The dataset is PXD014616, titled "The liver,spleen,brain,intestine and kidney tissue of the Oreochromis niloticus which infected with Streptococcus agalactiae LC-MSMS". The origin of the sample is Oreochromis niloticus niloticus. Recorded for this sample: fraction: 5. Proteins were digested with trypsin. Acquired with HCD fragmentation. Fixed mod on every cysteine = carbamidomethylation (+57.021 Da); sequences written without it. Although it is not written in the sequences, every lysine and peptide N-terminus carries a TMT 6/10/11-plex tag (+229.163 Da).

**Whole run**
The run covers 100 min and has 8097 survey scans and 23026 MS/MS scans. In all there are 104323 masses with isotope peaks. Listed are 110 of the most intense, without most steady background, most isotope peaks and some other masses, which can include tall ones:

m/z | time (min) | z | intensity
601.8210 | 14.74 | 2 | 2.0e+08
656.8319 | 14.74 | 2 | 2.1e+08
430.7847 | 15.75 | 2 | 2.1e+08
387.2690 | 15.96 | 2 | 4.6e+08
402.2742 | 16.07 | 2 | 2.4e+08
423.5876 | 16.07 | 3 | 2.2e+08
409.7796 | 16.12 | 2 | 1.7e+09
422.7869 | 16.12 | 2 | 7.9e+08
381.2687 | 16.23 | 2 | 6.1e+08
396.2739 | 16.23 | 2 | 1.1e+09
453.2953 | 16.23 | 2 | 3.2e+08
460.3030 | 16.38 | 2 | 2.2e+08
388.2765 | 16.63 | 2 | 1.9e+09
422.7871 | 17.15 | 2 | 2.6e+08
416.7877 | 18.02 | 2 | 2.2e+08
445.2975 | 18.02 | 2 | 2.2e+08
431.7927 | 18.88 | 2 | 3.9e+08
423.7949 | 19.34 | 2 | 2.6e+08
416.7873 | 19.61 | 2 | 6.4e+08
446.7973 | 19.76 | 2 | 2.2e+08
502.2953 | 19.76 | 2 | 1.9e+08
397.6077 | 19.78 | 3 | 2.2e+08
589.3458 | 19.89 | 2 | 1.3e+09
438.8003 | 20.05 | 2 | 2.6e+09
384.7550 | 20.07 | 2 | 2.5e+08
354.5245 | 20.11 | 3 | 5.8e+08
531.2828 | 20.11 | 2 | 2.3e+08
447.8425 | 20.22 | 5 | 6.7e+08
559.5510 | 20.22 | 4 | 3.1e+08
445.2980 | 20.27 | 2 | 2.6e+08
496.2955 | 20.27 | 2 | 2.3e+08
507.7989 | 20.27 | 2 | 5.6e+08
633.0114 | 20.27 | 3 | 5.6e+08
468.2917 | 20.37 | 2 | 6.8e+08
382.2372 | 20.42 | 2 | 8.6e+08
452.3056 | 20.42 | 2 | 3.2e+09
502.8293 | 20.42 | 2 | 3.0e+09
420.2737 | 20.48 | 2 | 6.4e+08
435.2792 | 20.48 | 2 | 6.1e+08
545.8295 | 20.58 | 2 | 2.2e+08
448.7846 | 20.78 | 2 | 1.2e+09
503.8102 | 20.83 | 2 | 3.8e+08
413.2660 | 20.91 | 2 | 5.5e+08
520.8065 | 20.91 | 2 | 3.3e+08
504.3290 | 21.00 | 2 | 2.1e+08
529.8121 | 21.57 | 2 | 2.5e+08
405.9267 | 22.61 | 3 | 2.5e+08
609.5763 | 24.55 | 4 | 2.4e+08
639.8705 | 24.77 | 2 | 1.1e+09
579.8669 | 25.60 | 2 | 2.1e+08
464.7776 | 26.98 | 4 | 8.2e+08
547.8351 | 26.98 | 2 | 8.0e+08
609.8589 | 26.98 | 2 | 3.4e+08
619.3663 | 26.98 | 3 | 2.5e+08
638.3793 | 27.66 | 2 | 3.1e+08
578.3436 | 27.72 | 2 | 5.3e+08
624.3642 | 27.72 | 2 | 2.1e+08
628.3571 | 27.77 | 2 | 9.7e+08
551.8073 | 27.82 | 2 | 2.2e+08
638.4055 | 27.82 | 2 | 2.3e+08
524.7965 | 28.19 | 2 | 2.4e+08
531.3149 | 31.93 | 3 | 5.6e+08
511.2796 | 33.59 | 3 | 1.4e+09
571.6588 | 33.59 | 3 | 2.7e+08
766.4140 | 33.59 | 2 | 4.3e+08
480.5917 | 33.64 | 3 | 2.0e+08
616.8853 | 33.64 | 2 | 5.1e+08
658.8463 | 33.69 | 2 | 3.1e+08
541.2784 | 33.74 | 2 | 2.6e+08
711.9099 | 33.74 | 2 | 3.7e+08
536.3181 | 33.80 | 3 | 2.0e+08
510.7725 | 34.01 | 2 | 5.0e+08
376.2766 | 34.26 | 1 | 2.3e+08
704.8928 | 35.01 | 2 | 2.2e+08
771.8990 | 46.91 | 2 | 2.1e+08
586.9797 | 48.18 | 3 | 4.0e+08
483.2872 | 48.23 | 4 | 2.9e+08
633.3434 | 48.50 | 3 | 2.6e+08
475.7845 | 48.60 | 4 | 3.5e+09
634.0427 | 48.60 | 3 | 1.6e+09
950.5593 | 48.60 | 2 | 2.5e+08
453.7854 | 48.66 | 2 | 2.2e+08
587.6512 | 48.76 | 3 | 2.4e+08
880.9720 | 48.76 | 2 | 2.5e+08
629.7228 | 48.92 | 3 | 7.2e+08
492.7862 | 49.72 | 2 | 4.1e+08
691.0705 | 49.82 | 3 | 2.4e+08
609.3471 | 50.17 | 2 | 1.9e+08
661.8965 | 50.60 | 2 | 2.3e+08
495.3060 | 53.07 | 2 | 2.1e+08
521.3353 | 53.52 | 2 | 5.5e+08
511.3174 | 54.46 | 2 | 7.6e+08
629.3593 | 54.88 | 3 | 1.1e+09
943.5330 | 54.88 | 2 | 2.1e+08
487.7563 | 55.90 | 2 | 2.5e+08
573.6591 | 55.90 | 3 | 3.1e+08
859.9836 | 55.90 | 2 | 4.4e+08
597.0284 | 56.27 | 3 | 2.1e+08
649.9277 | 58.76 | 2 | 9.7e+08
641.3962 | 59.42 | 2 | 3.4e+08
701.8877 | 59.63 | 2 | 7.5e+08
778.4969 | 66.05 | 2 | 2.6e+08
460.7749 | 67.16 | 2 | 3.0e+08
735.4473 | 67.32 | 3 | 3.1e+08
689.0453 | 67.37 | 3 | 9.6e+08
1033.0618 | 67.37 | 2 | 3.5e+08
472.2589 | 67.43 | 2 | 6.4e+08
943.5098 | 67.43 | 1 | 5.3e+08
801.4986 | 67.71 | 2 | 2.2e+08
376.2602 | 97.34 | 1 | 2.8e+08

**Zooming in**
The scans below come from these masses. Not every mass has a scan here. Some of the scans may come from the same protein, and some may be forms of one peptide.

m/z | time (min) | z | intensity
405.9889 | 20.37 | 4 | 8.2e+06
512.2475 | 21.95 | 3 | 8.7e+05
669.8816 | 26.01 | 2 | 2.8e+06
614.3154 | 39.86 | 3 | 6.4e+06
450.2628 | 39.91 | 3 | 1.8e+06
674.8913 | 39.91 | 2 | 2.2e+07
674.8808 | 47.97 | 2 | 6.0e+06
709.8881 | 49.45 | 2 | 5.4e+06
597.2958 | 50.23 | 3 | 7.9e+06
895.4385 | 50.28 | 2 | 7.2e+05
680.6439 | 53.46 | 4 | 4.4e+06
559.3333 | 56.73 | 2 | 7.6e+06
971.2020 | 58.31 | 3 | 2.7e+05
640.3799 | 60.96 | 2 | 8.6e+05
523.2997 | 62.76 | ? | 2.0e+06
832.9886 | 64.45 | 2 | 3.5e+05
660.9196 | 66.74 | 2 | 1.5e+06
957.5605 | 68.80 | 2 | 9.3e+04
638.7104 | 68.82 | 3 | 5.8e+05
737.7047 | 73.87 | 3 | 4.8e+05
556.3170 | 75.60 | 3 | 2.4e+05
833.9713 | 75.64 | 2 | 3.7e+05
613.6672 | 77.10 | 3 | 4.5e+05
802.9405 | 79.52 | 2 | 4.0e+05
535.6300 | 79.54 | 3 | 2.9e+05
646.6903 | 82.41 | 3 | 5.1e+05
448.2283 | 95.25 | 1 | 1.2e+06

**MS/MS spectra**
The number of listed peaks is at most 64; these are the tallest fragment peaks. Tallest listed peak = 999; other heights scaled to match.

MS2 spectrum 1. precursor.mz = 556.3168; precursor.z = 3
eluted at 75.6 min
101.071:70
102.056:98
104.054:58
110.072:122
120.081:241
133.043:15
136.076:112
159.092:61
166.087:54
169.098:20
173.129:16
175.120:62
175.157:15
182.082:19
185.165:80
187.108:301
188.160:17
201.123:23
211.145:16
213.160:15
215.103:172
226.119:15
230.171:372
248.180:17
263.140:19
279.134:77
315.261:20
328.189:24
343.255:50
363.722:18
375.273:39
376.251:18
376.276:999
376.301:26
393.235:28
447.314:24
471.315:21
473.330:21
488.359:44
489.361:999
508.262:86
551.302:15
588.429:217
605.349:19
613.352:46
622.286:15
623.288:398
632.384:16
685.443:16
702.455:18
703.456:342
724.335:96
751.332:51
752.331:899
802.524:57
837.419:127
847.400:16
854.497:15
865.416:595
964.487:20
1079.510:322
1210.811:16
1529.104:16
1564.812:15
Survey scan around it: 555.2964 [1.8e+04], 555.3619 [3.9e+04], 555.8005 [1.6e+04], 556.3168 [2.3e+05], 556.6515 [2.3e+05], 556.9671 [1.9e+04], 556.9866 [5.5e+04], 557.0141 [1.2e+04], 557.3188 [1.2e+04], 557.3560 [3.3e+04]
Likeliest peptide: YDDELVDVLK [secure, 99%]
Source protein: Annexin (anxa13, A0A669D3E7)
Assignments: 102.056 immonium E | 136.076 immonium Y | 185.165 int LV-CO | 187.108 int VD-CO | 213.160 int LV | 215.103 int VD | 230.171 cleaved tag | 328.189 int LVD | 376.276 y1 | 393.235 b1 | 489.361 y2 | 508.262 b2 | 588.429 y3 | 623.288 b3 | 685.443 y4-H2O | 703.456 y4 | 724.335 a4 | 752.331 b4 | 802.524 y5 | 837.419 a5 | 847.400 b5-H2O | 865.416 b5 | 964.487 b6 | 1079.510 b7

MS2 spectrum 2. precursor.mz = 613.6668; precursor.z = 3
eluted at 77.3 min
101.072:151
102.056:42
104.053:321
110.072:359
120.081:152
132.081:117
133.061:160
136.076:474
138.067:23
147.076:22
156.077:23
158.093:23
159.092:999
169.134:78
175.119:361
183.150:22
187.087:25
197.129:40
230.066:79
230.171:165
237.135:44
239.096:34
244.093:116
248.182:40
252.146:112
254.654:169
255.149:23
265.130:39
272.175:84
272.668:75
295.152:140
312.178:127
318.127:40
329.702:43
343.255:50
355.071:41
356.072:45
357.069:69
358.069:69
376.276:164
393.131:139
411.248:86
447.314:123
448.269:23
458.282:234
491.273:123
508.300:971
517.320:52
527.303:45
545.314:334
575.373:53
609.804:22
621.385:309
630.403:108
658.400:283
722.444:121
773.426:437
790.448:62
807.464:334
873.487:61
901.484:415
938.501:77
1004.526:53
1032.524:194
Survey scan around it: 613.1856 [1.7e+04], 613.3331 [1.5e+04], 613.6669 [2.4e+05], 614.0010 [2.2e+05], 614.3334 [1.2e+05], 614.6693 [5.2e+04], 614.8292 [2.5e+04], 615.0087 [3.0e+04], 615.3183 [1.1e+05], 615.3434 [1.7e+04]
Likeliest peptide: LDSIDQMWLPVHR [secure, 99%]
Source protein: Phosphoglycerate mutase (pgam1b, A0A669DN91)
Assignments: 101.072 immonium Q | 104.053 immonium M | 110.072 immonium H | 158.093 y1-NH3 | 159.092 immonium W | 169.134 int PV-CO | 175.119 y1 | 197.129 int PV | 230.171 cleaved tag | 237.135 int VH | 244.093 int DQ | 254.654 y4²⁺ | 295.152 y2-NH3 | 312.178 y2 | 318.127 int MW | 343.255 b1 | 411.248 y3 | 458.282 b2 | 491.273 y4-NH3 | 508.300 y4 | 517.320 a3 | 527.303 b3-H2O | 545.314 b3 | 621.385 y5 | 630.403 a4 | 658.400 b4 | 773.426 b5 | 807.464 y6 | 873.487 a6 | 901.484 b6 | 938.501 y7 | 1004.526 a7 | 1032.524 b7

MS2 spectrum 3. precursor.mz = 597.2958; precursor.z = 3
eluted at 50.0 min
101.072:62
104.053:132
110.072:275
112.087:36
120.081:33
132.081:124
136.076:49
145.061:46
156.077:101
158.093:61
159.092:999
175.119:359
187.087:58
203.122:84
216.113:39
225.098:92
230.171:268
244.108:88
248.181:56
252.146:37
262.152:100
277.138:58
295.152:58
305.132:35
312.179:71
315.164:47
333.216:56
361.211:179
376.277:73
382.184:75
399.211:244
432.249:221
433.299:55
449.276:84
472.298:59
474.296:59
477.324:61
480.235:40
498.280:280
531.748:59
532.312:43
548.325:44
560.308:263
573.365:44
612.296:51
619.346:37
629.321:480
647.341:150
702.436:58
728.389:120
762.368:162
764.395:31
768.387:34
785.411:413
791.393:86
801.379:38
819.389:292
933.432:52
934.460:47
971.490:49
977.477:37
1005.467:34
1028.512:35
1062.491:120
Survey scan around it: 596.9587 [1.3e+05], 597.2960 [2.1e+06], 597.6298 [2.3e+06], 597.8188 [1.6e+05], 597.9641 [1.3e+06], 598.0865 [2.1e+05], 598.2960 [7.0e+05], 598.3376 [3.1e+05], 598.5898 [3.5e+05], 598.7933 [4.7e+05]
Likeliest peptide: MAQSN[Deamidated]GWGVMVSHR [secure, 99%]
Source protein: phosphopyruvate hydratase (ENO1, A0A669E8K2)
Assignments: 101.072 immonium Q | 104.053 immonium M | 110.072 immonium H | 112.087 immonium R-NH3 | 158.093 y1-NH3 | 159.092 immonium W | 175.119 y1 | 216.113 int GW-CO | 225.098 int SH | 230.171 cleaved tag | 244.108 int GW | 295.152 y2-NH3 | 312.179 y2 | 315.164 y5²⁺ | 333.216 a1 | 361.211 b1 | 382.184 y3-NH3 | 399.211 y3 | 432.249 b2 | 498.280 y4 | 532.312 a3 | 560.308 b3 | 612.296 y5-NH3 | 619.346 a4 | 629.321 y5 | 647.341 b4 | 728.389 y6 | 762.368 b5 | 768.387 y7-NH3 | 785.411 y7 | 791.393 a6 | 801.379 b6-H2O | 819.389 b6 | 971.490 y8 | 977.477 a7 | 1005.467 b7 | 1028.512 y9 | 1062.491 b8

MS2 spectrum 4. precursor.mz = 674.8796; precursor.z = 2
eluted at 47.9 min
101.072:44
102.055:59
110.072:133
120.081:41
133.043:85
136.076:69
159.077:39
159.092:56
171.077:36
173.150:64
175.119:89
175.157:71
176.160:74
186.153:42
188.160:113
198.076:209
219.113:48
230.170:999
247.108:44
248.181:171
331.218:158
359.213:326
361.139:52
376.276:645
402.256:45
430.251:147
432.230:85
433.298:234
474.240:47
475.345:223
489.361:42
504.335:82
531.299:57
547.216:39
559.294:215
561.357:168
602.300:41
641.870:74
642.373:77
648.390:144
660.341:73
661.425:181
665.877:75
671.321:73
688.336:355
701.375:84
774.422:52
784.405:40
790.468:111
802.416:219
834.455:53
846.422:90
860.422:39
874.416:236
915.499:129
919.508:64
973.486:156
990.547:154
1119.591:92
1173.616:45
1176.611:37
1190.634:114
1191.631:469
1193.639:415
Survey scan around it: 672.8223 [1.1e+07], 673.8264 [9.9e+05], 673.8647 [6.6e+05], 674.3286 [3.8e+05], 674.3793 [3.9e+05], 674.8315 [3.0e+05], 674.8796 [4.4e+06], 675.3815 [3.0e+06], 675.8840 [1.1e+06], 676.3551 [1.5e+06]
Likeliest peptide: EAEEWVK [secure, 99%]
Source protein: Src kinase-associated phosphoprotein 2 (SKAP2, I3J4C6)
Assignments: 102.055 immonium E | 159.092 immonium W | 230.170 cleaved tag | 331.218 a1 | 359.213 b1 | 376.276 y1 | 402.256 a2 | 430.251 b2 | 475.345 y2 | 531.299 a3 | 559.294 b3 | 660.341 a4 | 661.425 y3 | 665.877 prec-H2O²⁺ | 688.336 b4 | 790.468 y4 | 846.422 a5 | 874.416 b5 | 919.508 y5 | 973.486 b6 | 990.547 y6

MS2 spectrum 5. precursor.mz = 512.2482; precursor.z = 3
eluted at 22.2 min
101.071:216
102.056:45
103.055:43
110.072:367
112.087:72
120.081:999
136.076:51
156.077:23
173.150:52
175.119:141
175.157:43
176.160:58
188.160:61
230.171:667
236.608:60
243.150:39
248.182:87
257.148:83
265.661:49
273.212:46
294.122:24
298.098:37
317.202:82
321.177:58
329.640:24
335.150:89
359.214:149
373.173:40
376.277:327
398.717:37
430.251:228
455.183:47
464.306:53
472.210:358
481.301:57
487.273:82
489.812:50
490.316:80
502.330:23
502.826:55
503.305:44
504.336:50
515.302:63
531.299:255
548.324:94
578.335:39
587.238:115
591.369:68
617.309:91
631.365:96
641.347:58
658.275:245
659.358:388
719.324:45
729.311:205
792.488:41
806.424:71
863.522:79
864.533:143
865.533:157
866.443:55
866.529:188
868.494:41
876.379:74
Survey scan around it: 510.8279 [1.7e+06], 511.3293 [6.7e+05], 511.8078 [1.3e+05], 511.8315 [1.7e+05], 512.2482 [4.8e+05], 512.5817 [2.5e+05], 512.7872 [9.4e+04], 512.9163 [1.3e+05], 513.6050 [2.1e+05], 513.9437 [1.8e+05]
Likeliest peptide: EATQFAADHCR [secure, 99%]
Source protein: a variant or close relative of Pyruvate dehydrogenase E1 component subunit alpha (LOC100709338, A0A669CDD9)
Assignments: 101.071 immonium Q | 102.056 immonium E | 110.072 immonium H | 112.087 immonium R-NH3 | 120.081 immonium F | 175.119 y1 | 230.171 cleaved tag | 236.608 y3²⁺ | 294.122 y4²⁺ | 298.098 int HC | 329.640 y5²⁺ | 335.150 y2 | 359.214 b1 | 430.251 b2 | 455.183 y3-NH3 | 472.210 y3 | 503.305 a3 | 531.299 b3 | 587.238 y4 | 631.365 a4 | 641.347 b4-H2O | 658.275 y5 | 659.358 b4 | 729.311 y6 | 806.424 b5 | 876.379 y7

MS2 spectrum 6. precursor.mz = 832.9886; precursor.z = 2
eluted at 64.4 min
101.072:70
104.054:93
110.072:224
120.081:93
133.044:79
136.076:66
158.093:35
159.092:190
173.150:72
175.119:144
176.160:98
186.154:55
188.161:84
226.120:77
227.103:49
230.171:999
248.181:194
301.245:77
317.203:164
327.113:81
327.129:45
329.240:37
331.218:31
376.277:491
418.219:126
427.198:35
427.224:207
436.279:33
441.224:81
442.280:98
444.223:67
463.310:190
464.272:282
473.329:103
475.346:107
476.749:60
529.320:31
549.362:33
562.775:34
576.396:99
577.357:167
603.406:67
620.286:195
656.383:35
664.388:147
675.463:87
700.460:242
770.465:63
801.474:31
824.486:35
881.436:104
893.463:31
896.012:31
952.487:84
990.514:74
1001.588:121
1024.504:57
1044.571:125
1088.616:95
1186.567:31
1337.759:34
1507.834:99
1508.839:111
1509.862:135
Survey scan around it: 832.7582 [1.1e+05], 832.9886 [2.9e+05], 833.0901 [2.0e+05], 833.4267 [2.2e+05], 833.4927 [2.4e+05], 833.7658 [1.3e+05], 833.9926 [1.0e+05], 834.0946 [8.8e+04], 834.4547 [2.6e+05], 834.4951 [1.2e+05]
Likeliest peptide: SFISPNDVISK [secure, 99%]
Source protein: CRK SH3-binding GNRP (LOC100712315, I3IWW6)
Assignments: 120.081 immonium F | 230.171 cleaved tag | 317.203 b1 | 327.129 int PND | 376.277 y1 | 436.279 a2 | 463.310 y2 | 464.272 b2 | 549.362 a3 | 576.396 y3 | 577.357 b3 | 664.388 b4 | 675.463 y4 | 990.514 b7 | 1001.588 y7 | 1088.616 y8

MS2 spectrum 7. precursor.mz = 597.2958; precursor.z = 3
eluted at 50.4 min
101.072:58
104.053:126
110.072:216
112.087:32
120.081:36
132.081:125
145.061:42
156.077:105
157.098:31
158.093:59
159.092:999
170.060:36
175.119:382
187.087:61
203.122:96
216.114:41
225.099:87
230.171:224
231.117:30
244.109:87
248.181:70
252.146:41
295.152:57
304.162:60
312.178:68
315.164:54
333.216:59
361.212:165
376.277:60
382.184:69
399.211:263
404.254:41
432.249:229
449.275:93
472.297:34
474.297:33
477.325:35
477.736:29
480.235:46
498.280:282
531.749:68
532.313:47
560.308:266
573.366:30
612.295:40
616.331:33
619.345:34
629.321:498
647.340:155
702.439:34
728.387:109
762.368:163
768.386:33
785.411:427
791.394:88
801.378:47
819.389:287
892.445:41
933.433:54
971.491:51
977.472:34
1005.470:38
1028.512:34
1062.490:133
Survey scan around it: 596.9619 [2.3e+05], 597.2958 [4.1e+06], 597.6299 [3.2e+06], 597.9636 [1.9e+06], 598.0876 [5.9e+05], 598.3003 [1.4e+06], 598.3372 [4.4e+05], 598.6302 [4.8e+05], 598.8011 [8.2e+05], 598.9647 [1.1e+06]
The same precursor as scan 3 and at about the same time. Shared peaks include that scan's y3, y4, y5, y5²⁺, y6, y7, y8 and y9.
Likeliest peptide: MAQSN[Deamidated]GWGVMVSHR [secure, 99%]
Source protein: phosphopyruvate hydratase (ENO1, A0A669E8K2)
Assignments: 101.072 immonium Q | 104.053 immonium M | 110.072 immonium H | 112.087 immonium R-NH3 | 157.098 int GV | 158.093 y1-NH3 | 159.092 immonium W | 175.119 y1 | 203.122 int VM-CO | 216.114 int GW-CO | 225.099 int SH | 230.171 cleaved tag | 231.117 int VM | 244.109 int GW | 295.152 y2-NH3 | 312.178 y2 | 315.164 y5²⁺ | 333.216 a1 | 361.212 b1 | 382.184 y3-NH3 | 399.211 y3 | 404.254 a2 | 432.249 b2 | 477.736 y8-NH3²⁺ | 498.280 y4 | 532.313 a3 | 560.308 b3 | 612.295 y5-NH3 | 619.345 a4 | 629.321 y5 | 647.340 b4 | 728.387 y6 | 762.368 b5 | 768.386 y7-NH3 | 785.411 y7 | 791.394 a6 | 801.378 b6-H2O | 819.389 b6 | 971.491 y8 | 977.472 a7 | 1005.470 b7 | 1028.512 y9 | 1062.490 b8

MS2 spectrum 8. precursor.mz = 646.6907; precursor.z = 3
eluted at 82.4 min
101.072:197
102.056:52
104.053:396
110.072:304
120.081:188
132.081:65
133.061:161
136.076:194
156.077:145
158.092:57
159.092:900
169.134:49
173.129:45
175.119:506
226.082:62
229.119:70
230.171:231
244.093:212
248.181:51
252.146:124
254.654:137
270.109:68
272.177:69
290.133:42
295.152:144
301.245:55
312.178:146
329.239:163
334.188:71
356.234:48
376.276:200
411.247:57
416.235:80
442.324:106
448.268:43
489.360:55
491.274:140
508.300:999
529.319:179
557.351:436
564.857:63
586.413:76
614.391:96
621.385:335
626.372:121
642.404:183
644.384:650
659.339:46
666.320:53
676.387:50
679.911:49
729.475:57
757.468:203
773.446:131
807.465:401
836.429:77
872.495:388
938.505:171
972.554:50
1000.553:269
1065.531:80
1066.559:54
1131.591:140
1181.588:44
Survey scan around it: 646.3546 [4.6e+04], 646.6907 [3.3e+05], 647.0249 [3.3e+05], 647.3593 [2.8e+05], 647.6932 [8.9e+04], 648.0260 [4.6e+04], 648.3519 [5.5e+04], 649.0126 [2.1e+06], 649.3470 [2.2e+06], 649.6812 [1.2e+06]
Relative to scan 2, this peptide measures about 99.07 Da heavier. Shared peaks include that scan's y1, y2, y3, y4, y4²⁺, y5, y6 and y7. Moved by the same mass: that scan's b1 to 442.324 (b2 here), b2 to 557.351 (b3 here), b3 to 644.384 (b4 here), b4 to 757.468 (b5 here), b5 to 872.495 (b6 here).
Likeliest peptide: VLDSIDQMWLPVHR [secure, 99%]
Source protein: Phosphoglycerate mutase (pgam1b, A0A669DN91)
Assignments: 101.072 immonium Q | 104.053 immonium M | 110.072 immonium H | 158.092 y1-NH3 | 159.092 immonium W | 175.119 y1 | 229.119 int LD | 230.171 cleaved tag | 244.093 int DQ | 254.654 y4²⁺ | 295.152 y2-NH3 | 301.245 a1 | 312.178 y2 | 329.239 b1 | 334.188 int PVH | 411.247 y3 | 442.324 b2 | 491.274 y4-NH3 | 508.300 y4 | 557.351 b3 | 621.385 y5 | 626.372 b4-H2O | 644.384 b4 | 729.475 a5 | 757.468 b5 | 807.465 y6 | 872.495 b6 | 938.505 y7 | 972.554 a7 | 1000.553 b7 | 1066.559 y8 | 1131.591 b8 | 1181.588 y9

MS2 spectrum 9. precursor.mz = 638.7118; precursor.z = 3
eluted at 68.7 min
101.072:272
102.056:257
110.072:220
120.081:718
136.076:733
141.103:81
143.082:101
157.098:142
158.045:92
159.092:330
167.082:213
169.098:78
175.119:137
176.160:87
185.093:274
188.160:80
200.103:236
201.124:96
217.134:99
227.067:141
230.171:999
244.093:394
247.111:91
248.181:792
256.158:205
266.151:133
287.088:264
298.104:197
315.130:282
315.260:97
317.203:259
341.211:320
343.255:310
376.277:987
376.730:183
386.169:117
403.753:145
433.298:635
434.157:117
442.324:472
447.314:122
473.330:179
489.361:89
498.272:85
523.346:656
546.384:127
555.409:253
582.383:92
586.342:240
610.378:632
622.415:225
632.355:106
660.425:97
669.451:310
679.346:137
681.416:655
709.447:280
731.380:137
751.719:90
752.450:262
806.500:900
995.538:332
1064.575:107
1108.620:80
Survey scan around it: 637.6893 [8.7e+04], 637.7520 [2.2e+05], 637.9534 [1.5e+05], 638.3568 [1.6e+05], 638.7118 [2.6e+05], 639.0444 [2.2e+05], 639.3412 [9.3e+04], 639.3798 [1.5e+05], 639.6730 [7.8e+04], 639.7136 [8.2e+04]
Likeliest peptide: SPPVAAQDLPSVFK [secure, 99%]
Source protein: Src kinase-associated phosphoprotein 2 (SKAP2, I3J4C6)
Assignments: 101.072 immonium Q | 120.081 immonium F | 230.171 cleaved tag | 315.130 int AQD | 317.203 b1 | 376.277 y1 | 386.169 int AAQD | 403.753 y5²⁺ | 523.346 y2 | 582.383 a4 | 610.378 b4 | 622.415 y3 | 681.416 b5 | 709.447 y4 | 752.450 b6 | 806.500 y5 | 995.538 b8 | 1108.620 b9

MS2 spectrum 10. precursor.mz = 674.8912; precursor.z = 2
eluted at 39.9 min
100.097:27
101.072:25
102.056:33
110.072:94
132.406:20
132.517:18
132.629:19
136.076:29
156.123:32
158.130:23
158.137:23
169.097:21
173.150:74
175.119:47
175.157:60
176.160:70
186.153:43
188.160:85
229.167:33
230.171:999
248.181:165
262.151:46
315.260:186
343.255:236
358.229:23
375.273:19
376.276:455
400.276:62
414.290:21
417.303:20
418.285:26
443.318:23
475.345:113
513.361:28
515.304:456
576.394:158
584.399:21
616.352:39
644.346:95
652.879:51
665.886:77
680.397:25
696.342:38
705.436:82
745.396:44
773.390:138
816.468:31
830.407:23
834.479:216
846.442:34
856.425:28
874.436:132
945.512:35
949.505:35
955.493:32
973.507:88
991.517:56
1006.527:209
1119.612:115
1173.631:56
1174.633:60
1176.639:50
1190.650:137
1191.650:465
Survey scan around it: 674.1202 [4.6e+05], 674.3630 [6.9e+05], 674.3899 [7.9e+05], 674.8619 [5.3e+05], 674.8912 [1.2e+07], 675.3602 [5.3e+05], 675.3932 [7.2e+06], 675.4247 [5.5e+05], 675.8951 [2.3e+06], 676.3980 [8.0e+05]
Likeliest peptide: LGDEETVK [secure, 99%]
Source protein: Phosphoglycerate mutase (pgam1b, A0A669DN91)
Assignments: 102.056 immonium E | 230.171 cleaved tag | 315.260 a1 | 343.255 b1 | 376.276 y1 | 400.276 b2 | 475.345 y2 | 515.304 b3 | 576.394 y3 | 616.352 a4 | 644.346 b4 | 665.886 prec-H2O²⁺ | 705.436 y4 | 745.396 a5 | 773.390 b5 | 816.468 y5-H2O | 834.479 y5 | 846.442 a6 | 856.425 b6-H2O | 874.436 b6 | 945.512 a7 | 949.505 y6 | 955.493 b7-H2O | 973.507 b7 | 1006.527 y7

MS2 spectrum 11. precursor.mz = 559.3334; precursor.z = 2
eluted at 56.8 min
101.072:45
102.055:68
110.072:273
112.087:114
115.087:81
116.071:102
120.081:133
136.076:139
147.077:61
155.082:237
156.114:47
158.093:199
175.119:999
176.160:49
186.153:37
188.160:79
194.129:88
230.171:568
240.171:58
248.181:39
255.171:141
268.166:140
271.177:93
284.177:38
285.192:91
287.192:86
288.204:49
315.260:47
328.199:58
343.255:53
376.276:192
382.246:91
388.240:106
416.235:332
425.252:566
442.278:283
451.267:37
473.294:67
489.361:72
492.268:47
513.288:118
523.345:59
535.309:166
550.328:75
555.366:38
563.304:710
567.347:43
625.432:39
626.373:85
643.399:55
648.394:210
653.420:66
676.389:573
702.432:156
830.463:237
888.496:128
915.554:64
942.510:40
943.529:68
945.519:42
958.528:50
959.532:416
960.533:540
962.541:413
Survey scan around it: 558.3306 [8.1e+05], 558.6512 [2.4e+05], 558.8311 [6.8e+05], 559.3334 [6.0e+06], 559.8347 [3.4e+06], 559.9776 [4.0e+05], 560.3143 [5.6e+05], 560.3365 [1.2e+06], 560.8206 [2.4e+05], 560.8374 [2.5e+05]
Likeliest peptide: GEFIPGLR [secure, 99%]
Source protein: Pyruvate dehydrogenase E1 component subunit alpha (LOC100709338, A0A669CDD9)
Assignments: 102.055 immonium E | 112.087 immonium R-NH3 | 120.081 immonium F | 155.082 int PG | 158.093 y1-NH3 | 175.119 y1 | 230.171 cleaved tag | 268.166 int IPG | 271.177 y2-NH3 | 287.192 b1 | 288.204 y2 | 328.199 y3-NH3 | 388.240 a2 | 416.235 b2 | 425.252 y4-NH3 | 442.278 y4 | 535.309 a3 | 550.328 prec-H2O²⁺ | 555.366 y5 | 563.304 b3 | 648.394 a4 | 676.389 b4 | 702.432 y6 | 830.463 b6

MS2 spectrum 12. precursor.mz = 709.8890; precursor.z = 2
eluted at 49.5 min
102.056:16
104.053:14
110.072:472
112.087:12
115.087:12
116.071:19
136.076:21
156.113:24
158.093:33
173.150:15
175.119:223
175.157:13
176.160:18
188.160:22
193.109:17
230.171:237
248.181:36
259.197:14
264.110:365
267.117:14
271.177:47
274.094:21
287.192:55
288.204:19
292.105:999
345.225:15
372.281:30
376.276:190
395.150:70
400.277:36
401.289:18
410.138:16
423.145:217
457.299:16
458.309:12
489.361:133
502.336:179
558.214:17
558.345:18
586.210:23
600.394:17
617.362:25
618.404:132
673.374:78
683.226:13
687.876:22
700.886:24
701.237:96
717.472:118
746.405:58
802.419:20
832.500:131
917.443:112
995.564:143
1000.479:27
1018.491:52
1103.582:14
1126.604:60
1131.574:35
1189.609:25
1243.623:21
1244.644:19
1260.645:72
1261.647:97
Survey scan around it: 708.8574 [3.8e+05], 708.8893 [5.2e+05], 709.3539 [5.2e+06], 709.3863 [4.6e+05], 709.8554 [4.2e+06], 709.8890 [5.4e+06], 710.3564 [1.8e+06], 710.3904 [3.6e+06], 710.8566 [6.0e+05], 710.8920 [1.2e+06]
Likeliest peptide: GLGTDEDTLIR [secure, 99%]
Source protein: a variant or close relative of Annexin (anxa13, A0A669D3E7)
Assignments: 102.056 immonium E | 112.087 immonium R-NH3 | 158.093 y1-NH3 | 175.119 y1 | 230.171 cleaved tag | 259.197 a1 | 271.177 y2-NH3 | 287.192 b1 | 288.204 y2 | 372.281 a2 | 400.277 b2 | 401.289 y3 | 457.299 b3 | 502.336 y4 | 558.345 b4 | 617.362 y5 | 673.374 b5 | 700.886 prec-H2O²⁺ | 746.405 y6 | 802.419 b6 | 917.443 b7 | 1000.479 b8-H2O | 1018.491 b8 | 1103.582 a9 | 1131.574 b9

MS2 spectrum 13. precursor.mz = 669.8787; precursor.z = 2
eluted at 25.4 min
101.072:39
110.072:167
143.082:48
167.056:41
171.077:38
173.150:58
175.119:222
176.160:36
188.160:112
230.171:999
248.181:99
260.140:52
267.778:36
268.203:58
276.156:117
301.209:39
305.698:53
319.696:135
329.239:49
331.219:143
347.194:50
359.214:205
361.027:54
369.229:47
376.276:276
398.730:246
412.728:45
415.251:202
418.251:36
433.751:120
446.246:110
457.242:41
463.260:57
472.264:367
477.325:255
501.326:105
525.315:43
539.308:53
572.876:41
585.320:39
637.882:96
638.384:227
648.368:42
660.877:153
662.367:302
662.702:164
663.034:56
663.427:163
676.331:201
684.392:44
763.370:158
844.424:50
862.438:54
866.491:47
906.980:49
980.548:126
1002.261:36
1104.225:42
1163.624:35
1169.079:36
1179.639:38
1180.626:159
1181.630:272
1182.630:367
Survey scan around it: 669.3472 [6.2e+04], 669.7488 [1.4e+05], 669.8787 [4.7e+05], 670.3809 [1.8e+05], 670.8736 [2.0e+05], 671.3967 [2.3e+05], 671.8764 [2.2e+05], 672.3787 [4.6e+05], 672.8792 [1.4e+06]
Likeliest peptide: ESTESVTK [secure, 99%]
Source protein: CRK SH3-binding GNRP (LOC100712315, I3IWW6)
Assignments: 230.171 cleaved tag | 331.219 a1 | 359.214 b1 | 376.276 y1 | 418.251 a2 | 446.246 b2 | 477.325 y2 | 660.877 prec-H2O²⁺ | 663.427 y4 | 676.331 b4 | 763.370 b5 | 844.424 b6-H2O | 862.438 b6 | 980.548 y7

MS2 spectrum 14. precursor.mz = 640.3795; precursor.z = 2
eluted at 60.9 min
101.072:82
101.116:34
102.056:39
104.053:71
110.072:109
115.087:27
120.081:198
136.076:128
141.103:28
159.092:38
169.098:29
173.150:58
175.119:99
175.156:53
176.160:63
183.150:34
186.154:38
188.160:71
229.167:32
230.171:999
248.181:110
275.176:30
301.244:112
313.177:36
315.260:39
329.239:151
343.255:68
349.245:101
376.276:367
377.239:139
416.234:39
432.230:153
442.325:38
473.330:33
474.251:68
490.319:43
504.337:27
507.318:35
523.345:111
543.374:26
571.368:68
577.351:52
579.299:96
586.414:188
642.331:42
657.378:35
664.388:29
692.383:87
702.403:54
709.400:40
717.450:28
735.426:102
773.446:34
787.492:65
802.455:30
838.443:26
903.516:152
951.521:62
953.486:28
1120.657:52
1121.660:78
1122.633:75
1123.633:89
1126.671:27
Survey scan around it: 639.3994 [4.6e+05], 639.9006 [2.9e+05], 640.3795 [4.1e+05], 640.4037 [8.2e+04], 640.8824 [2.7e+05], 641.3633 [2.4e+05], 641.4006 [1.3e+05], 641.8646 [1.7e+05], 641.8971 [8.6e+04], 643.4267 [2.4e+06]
Likeliest peptide: VLEMAMK [probable, 85%]
Source protein: WD repeat-containing protein 11 (WDR11, A0A669D3Q8)
Assignments: 102.056 immonium E | 104.053 immonium M | 230.171 cleaved tag | 301.244 a1 | 329.239 b1 | 376.276 y1 | 442.325 b2 | 507.318 y2 | 543.374 a3 | 571.368 b3 | 702.403 b4 | 709.400 y4 | 773.446 b5 | 838.443 y5 | 951.521 y6

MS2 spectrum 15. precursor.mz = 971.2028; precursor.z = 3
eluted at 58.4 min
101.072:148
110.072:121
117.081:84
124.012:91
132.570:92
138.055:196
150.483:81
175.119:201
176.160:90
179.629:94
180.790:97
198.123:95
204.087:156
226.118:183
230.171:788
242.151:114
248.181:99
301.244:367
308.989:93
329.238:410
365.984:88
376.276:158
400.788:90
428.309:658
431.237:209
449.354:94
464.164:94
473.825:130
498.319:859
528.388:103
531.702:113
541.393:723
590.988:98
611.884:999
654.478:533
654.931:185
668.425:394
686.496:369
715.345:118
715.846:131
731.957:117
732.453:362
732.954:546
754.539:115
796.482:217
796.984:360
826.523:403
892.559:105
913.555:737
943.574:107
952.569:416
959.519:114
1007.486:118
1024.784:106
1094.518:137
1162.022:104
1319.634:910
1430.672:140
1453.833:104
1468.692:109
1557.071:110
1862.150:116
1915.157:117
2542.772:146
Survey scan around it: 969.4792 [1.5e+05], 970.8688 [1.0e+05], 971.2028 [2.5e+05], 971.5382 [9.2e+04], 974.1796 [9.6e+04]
Likeliest peptide: VKPPDLNLQQPQSSGVFADQQR via the M+1 peak [secure, 99%]
Source protein: CRK SH3-binding GNRP (LOC100712315, I3IWW6)
Assignments: 101.072 immonium Q | 175.119 y1 | 198.123 int QP-CO | 226.118 int QP | 230.171 cleaved tag | 242.151 int LQ | 301.244 a1 | 329.238 b1 | 431.237 y3 | 498.319 b5²⁺ | 611.884 b7²⁺ | 668.425 b8²⁺ | 686.496 b2 | 715.345 y13-H2O²⁺ | 715.846 y13-H2O²⁺+i | 732.453 b9²⁺ | 732.954 b9²⁺+i | 796.482 b10²⁺ | 796.984 b10²⁺+i | 1007.486 y9 | 1094.518 y10 | 1319.634 y12 | 1430.672 y13-NH3

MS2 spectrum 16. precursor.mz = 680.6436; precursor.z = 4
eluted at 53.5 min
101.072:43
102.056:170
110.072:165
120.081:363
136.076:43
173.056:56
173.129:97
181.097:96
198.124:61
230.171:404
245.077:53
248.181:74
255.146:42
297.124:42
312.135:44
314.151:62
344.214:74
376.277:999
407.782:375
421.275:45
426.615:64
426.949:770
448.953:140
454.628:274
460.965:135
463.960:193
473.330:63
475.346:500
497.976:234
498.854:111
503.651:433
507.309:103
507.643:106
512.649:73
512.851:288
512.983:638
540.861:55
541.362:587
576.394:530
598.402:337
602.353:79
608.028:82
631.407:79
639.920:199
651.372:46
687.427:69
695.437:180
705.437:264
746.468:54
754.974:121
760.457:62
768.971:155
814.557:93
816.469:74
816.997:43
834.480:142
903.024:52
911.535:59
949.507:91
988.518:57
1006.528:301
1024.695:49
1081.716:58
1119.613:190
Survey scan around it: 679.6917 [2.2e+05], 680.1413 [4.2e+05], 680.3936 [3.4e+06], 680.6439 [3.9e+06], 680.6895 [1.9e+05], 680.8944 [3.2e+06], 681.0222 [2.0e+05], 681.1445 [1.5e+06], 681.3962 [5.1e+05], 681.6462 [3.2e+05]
Compared with scan 10, the neutral mass is about 1370.78 Da heavier. The peaks in common include that scan's y1, y2, y3, y4, y5, y6 and y7.
Likeliest peptide: NLKPIGPM[Oxidation]QFLGDEETVK [probable, 90%]
Source protein: Phosphoglycerate mutase (pgam1b, A0A669DN91)
Assignments: 101.072 immonium Q | 102.056 immonium E | 120.081 immonium F | 173.056 int GD | 230.171 cleaved tag | 245.077 int DE | 344.214 b1 | 376.277 y1 | 407.782 b3²⁺ | 475.346 y2 | 512.851 b5²⁺ | 541.362 b6²⁺ | 576.394 y3 | 687.427 y4-H2O | 705.437 y4 | 814.557 b3 | 816.469 y5-H2O | 834.480 y5 | 949.507 y6 | 988.518 y7-H2O | 1006.528 y7 | 1024.695 b5 | 1081.716 b6 | 1119.613 y8

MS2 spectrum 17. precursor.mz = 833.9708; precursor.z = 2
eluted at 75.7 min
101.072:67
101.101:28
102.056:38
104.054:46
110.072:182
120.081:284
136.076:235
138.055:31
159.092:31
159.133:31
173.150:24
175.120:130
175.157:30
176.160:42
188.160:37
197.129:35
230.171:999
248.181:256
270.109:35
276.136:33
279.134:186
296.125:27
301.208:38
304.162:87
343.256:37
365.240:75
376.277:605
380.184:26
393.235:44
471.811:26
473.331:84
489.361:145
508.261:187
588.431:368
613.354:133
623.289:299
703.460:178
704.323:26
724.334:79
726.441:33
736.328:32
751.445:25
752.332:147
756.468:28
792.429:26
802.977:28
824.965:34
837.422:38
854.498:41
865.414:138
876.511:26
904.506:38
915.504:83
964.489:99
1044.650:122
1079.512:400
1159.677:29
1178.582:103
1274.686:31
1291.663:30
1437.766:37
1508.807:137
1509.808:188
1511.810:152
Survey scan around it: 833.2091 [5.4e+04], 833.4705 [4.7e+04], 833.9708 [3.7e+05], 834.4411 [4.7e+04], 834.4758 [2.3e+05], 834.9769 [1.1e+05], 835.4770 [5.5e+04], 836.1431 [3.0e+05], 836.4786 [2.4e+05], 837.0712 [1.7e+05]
Same neutral mass as scan 1, at another charge and at about the same time. The peaks in common include scan 1's b4, b5, b6, b7, y1, y2, y3 and y4.
Likeliest peptide: YDDELVDVLK [secure, 99%]
Source protein: Annexin (anxa13, A0A669D3E7)
Assignments: 102.056 immonium E | 136.076 immonium Y | 230.171 cleaved tag | 365.240 a1 | 376.277 y1 | 393.235 b1 | 489.361 y2 | 508.261 b2 | 588.431 y3 | 623.289 b3 | 703.460 y4 | 724.334 a4 | 752.332 b4 | 824.965 prec-H2O²⁺ | 837.422 a5 | 865.414 b5 | 964.489 b6 | 1044.650 y7 | 1079.512 b7 | 1159.677 y8 | 1178.582 b8 | 1291.663 b9

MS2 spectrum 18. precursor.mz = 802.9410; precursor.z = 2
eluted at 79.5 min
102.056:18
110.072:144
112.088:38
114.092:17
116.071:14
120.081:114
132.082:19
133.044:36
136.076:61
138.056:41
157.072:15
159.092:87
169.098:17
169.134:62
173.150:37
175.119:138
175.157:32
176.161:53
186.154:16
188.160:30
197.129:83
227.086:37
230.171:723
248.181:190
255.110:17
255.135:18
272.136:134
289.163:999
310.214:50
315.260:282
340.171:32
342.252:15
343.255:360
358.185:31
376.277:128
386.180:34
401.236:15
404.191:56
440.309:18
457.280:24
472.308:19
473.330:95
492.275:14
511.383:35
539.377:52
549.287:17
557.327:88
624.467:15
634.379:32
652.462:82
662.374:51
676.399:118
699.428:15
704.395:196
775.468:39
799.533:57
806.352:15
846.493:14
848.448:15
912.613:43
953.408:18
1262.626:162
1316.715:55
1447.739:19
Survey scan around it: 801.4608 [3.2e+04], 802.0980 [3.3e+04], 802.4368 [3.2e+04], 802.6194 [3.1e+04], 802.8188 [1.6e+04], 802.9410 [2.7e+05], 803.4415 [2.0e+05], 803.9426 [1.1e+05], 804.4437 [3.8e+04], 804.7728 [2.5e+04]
Likeliest peptide: LPVIFICEN[Deamidated]NR [secure, 99%]
Source protein: Pyruvate dehydrogenase E1 component subunit alpha (LOC100709338, A0A669CDD9)
Assignments: 102.056 immonium E | 112.088 immonium R-NH3 | 120.081 immonium F | 133.044 immonium C(cam) | 169.134 int PV-CO | 175.119 y1 | 197.129 int PV | 230.171 cleaved tag | 272.136 y2-NH3 | 289.163 y2 | 310.214 int PVI | 315.260 a1 | 343.255 b1 | 386.180 y3-H2O | 404.191 y3 | 440.309 b2 | 457.280 int PVIF | 511.383 a3 | 539.377 b3 | 624.467 a4 | 652.462 b4 | 799.533 b5 | 806.352 y6 | 912.613 b6 | 1262.626 y10 | 1316.715 b9

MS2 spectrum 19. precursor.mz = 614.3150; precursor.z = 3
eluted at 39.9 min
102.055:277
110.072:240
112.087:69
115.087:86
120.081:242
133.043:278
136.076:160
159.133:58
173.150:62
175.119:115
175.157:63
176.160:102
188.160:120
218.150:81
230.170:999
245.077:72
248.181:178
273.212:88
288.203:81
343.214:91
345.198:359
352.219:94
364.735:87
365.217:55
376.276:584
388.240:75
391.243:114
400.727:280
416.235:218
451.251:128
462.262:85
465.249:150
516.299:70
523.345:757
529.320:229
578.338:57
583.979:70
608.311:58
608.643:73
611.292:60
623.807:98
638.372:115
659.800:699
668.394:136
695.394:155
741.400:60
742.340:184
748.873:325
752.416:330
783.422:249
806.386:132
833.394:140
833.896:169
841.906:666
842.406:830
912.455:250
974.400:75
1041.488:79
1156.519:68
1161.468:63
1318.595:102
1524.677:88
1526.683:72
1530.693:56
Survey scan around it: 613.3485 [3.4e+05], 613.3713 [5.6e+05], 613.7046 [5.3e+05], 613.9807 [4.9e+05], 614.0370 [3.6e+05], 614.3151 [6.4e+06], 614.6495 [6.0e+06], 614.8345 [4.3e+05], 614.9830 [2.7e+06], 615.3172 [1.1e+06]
Likeliest peptide: DALRDECGGDFK [secure, 99%]
Source protein: Annexin (anxa13, A0A669D3E7)
Assignments: 102.055 immonium E | 112.087 immonium R-NH3 | 120.081 immonium F | 133.043 immonium C(cam) | 230.170 cleaved tag | 245.077 int DE | 343.214 b4²⁺ | 345.198 b1 | 376.276 y1 | 388.240 a2 | 400.727 b5²⁺ | 416.235 b2 | 465.249 b6²⁺ | 523.345 y2 | 529.320 b3 | 608.311 prec-H2O³⁺ | 608.643 prec-NH3³⁺ | 638.372 y3 | 659.800 b10²⁺ | 668.394 b4-NH3 | 695.394 y4 | 748.873 y11²⁺ | 752.416 y5 | 783.422 b5-NH3 | 912.455 y6 | 1041.488 y7 | 1156.519 y8 | 1318.595 b10

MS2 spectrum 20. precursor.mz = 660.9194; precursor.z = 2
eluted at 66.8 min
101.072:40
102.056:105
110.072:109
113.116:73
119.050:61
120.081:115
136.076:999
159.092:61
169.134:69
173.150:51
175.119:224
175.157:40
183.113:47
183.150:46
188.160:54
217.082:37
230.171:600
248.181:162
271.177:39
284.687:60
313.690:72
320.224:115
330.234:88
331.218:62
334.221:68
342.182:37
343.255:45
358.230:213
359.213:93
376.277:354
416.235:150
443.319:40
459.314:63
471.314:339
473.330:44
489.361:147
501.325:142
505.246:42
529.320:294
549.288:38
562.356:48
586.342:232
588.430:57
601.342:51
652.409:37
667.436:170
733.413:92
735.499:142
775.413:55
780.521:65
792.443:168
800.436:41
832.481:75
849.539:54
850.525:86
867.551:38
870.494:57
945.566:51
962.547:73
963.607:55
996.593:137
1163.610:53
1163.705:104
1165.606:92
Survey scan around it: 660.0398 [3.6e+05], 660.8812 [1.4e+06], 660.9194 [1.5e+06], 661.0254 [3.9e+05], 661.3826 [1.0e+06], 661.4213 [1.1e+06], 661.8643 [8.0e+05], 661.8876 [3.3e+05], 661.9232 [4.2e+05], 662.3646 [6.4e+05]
Likeliest peptide: QIDFVLK [secure, 99%]
Source protein: Src kinase-associated phosphoprotein 2 (SKAP2, I3J4C6)
Assignments: 101.072 immonium Q | 120.081 immonium F | 230.171 cleaved tag | 330.234 a1 | 358.230 b1 | 376.277 y1 | 443.319 a2 | 471.314 b2 | 489.361 y2 | 586.342 b3 | 588.430 y3 | 652.409 prec-NH3²⁺ | 733.413 b4 | 735.499 y4 | 832.481 b5 | 850.525 y5 | 945.566 b6 | 963.607 y6

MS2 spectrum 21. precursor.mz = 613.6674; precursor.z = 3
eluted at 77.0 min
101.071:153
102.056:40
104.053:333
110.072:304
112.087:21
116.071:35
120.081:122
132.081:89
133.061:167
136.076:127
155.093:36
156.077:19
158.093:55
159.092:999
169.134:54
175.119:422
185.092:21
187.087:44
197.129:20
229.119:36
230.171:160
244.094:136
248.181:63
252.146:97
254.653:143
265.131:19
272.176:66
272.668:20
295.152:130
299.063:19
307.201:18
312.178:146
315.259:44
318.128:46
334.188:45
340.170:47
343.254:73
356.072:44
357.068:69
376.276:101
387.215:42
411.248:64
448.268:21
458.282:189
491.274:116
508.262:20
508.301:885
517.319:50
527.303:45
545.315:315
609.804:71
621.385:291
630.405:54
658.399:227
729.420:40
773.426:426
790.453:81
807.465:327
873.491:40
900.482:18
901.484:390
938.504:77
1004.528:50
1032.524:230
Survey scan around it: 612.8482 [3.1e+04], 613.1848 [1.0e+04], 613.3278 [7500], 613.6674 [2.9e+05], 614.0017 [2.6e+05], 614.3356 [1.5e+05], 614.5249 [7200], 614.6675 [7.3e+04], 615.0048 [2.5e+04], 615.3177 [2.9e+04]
Same precursor as scan 2 and at about the same time. Recurring here: scan 2's y1, y2, y3, y4, y4²⁺, y5, y6 and y7.
Likeliest peptide: LDSIDQMWLPVHR [secure, 99%]
Source protein: Phosphoglycerate mutase (pgam1b, A0A669DN91)
Assignments: 101.071 immonium Q | 104.053 immonium M | 110.072 immonium H | 112.087 immonium R-NH3 | 158.093 y1-NH3 | 159.092 immonium W | 169.134 int PV-CO | 175.119 y1 | 197.129 int PV | 229.119 int ID | 230.171 cleaved tag | 244.094 int DQ | 254.653 y4²⁺ | 295.152 y2-NH3 | 312.178 y2 | 315.259 a1 | 318.128 int MW | 334.188 int PVH | 343.254 b1 | 411.248 y3 | 458.282 b2 | 491.274 y4-NH3 | 508.301 y4 | 517.319 a3 | 527.303 b3-H2O | 545.315 b3 | 621.385 y5 | 630.405 a4 | 658.399 b4 | 773.426 b5 | 807.465 y6 | 873.491 a6 | 901.484 b6 | 938.504 y7 | 1004.528 a7 | 1032.524 b7

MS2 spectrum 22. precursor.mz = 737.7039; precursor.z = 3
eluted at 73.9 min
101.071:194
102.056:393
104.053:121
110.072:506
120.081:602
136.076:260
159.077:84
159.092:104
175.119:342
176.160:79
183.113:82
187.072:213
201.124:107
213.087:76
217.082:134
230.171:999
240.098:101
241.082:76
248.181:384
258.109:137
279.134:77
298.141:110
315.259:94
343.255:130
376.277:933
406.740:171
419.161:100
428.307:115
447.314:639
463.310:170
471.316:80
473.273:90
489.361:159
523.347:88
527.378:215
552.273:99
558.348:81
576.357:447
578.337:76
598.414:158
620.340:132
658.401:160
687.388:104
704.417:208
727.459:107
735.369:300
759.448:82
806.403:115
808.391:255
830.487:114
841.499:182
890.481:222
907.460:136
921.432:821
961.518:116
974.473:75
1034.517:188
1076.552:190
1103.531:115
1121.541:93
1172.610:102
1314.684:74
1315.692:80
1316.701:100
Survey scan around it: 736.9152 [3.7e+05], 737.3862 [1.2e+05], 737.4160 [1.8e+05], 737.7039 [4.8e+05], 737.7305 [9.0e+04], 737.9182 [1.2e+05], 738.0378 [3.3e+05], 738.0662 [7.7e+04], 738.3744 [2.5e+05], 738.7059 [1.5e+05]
Likeliest peptide: GWFDADLSEAGEQEAK [secure, 99%]
Source protein: Phosphoglycerate mutase (pgam1b, A0A669DN91)
Assignments: 101.071 immonium Q | 102.056 immonium E | 120.081 immonium F | 159.077 int DA-CO | 159.092 immonium W | 183.113 int LS-H2O | 187.072 int DA | 201.124 int LS | 217.082 int SE | 230.171 cleaved tag | 240.098 int EQ-H2O | 258.109 int EQ | 376.277 y1 | 447.314 y2 | 473.273 b2 | 558.348 y3-H2O | 576.357 y3 | 620.340 b3 | 687.388 y4-NH3 | 704.417 y4 | 735.369 b4 | 806.403 b5 | 890.481 y6 | 921.432 b6 | 961.518 y7 | 1034.517 b7 | 1103.531 b8-H2O | 1121.541 b8

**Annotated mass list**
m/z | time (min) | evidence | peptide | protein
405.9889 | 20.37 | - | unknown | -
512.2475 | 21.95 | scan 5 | EATQFAADHCR | a variant or close relative of Pyruvate dehydrogenase E1 component subunit alpha (A0A669CDD9)
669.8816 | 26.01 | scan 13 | ESTESVTK | CRK SH3-binding GNRP (I3IWW6)
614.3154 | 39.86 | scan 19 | DALRDECGGDFK | anxa13
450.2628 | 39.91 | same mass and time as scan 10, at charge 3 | LGDEETVK | pgam1b
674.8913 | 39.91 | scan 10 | LGDEETVK | pgam1b
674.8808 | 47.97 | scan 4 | EAEEWVK | SKAP2
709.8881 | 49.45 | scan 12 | GLGTDEDTLIR | a variant or close relative of anxa13
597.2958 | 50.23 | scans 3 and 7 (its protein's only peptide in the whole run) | MAQSN[Deamidated]GWGVMVSHR | ENO1 (rests on one peptide)
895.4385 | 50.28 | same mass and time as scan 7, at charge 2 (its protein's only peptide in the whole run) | MAQSN[Deamidated]GWGVMVSHR | ENO1 (rests on one peptide)
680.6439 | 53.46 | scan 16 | NLKPIGPM[Oxidation]QFLGDEETVK | pgam1b
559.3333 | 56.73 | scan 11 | GEFIPGLR | Pyruvate dehydrogenase E1 component subunit alpha (A0A669CDD9)
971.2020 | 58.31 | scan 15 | VKPPDLNLQQPQSSGVFADQQR via the M+1 peak | CRK SH3-binding GNRP (I3IWW6)
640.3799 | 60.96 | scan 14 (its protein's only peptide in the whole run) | VLEMAMK | WDR11 (rests on one peptide)
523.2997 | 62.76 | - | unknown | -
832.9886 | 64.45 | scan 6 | SFISPNDVISK | CRK SH3-binding GNRP (I3IWW6)
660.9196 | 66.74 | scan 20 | QIDFVLK | SKAP2
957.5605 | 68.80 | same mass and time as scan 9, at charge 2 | SPPVAAQDLPSVFK | SKAP2
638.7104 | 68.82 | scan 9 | SPPVAAQDLPSVFK | SKAP2
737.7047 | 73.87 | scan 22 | GWFDADLSEAGEQEAK | pgam1b
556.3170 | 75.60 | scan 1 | YDDELVDVLK | anxa13
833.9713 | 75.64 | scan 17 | YDDELVDVLK | anxa13
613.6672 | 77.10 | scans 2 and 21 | LDSIDQMWLPVHR | pgam1b
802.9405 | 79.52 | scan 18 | LPVIFICEN[Deamidated]NR | Pyruvate dehydrogenase E1 component subunit alpha (A0A669CDD9)
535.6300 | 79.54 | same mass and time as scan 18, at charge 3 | LPVIFICEN[Deamidated]NR | Pyruvate dehydrogenase E1 component subunit alpha (A0A669CDD9)
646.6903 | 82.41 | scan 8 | VLDSIDQMWLPVHR | pgam1b
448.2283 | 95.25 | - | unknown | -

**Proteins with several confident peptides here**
- Scans 1, 12, 17 and 19: 3 peptides of Annexin (anxa13, A0A669D3E7) or of its close relatives.
- Scans 2, 8, 10, 16, 21 and 22: 5 peptides of Phosphoglycerate mutase (pgam1b, A0A669DN91). These scans cover residues 24-39, 70-83 and 223-240 of its 254 residues.
- Scans 4, 9 and 20: 3 peptides of Src kinase-associated phosphoprotein 2 (SKAP2, I3J4C6). These scans cover residues 90-103 and 190-203 of its 334 residues.
- Scans 5, 11 and 18: 3 peptides of Pyruvate dehydrogenase E1 component subunit alpha (LOC100709338, A0A669CDD9) or of its close relatives.
- Scans 6, 13 and 15: 3 peptides of CRK SH3-binding GNRP (LOC100712315, I3IWW6). These scans cover residues 41-62, 158-165 and 581-591 of its 933 residues.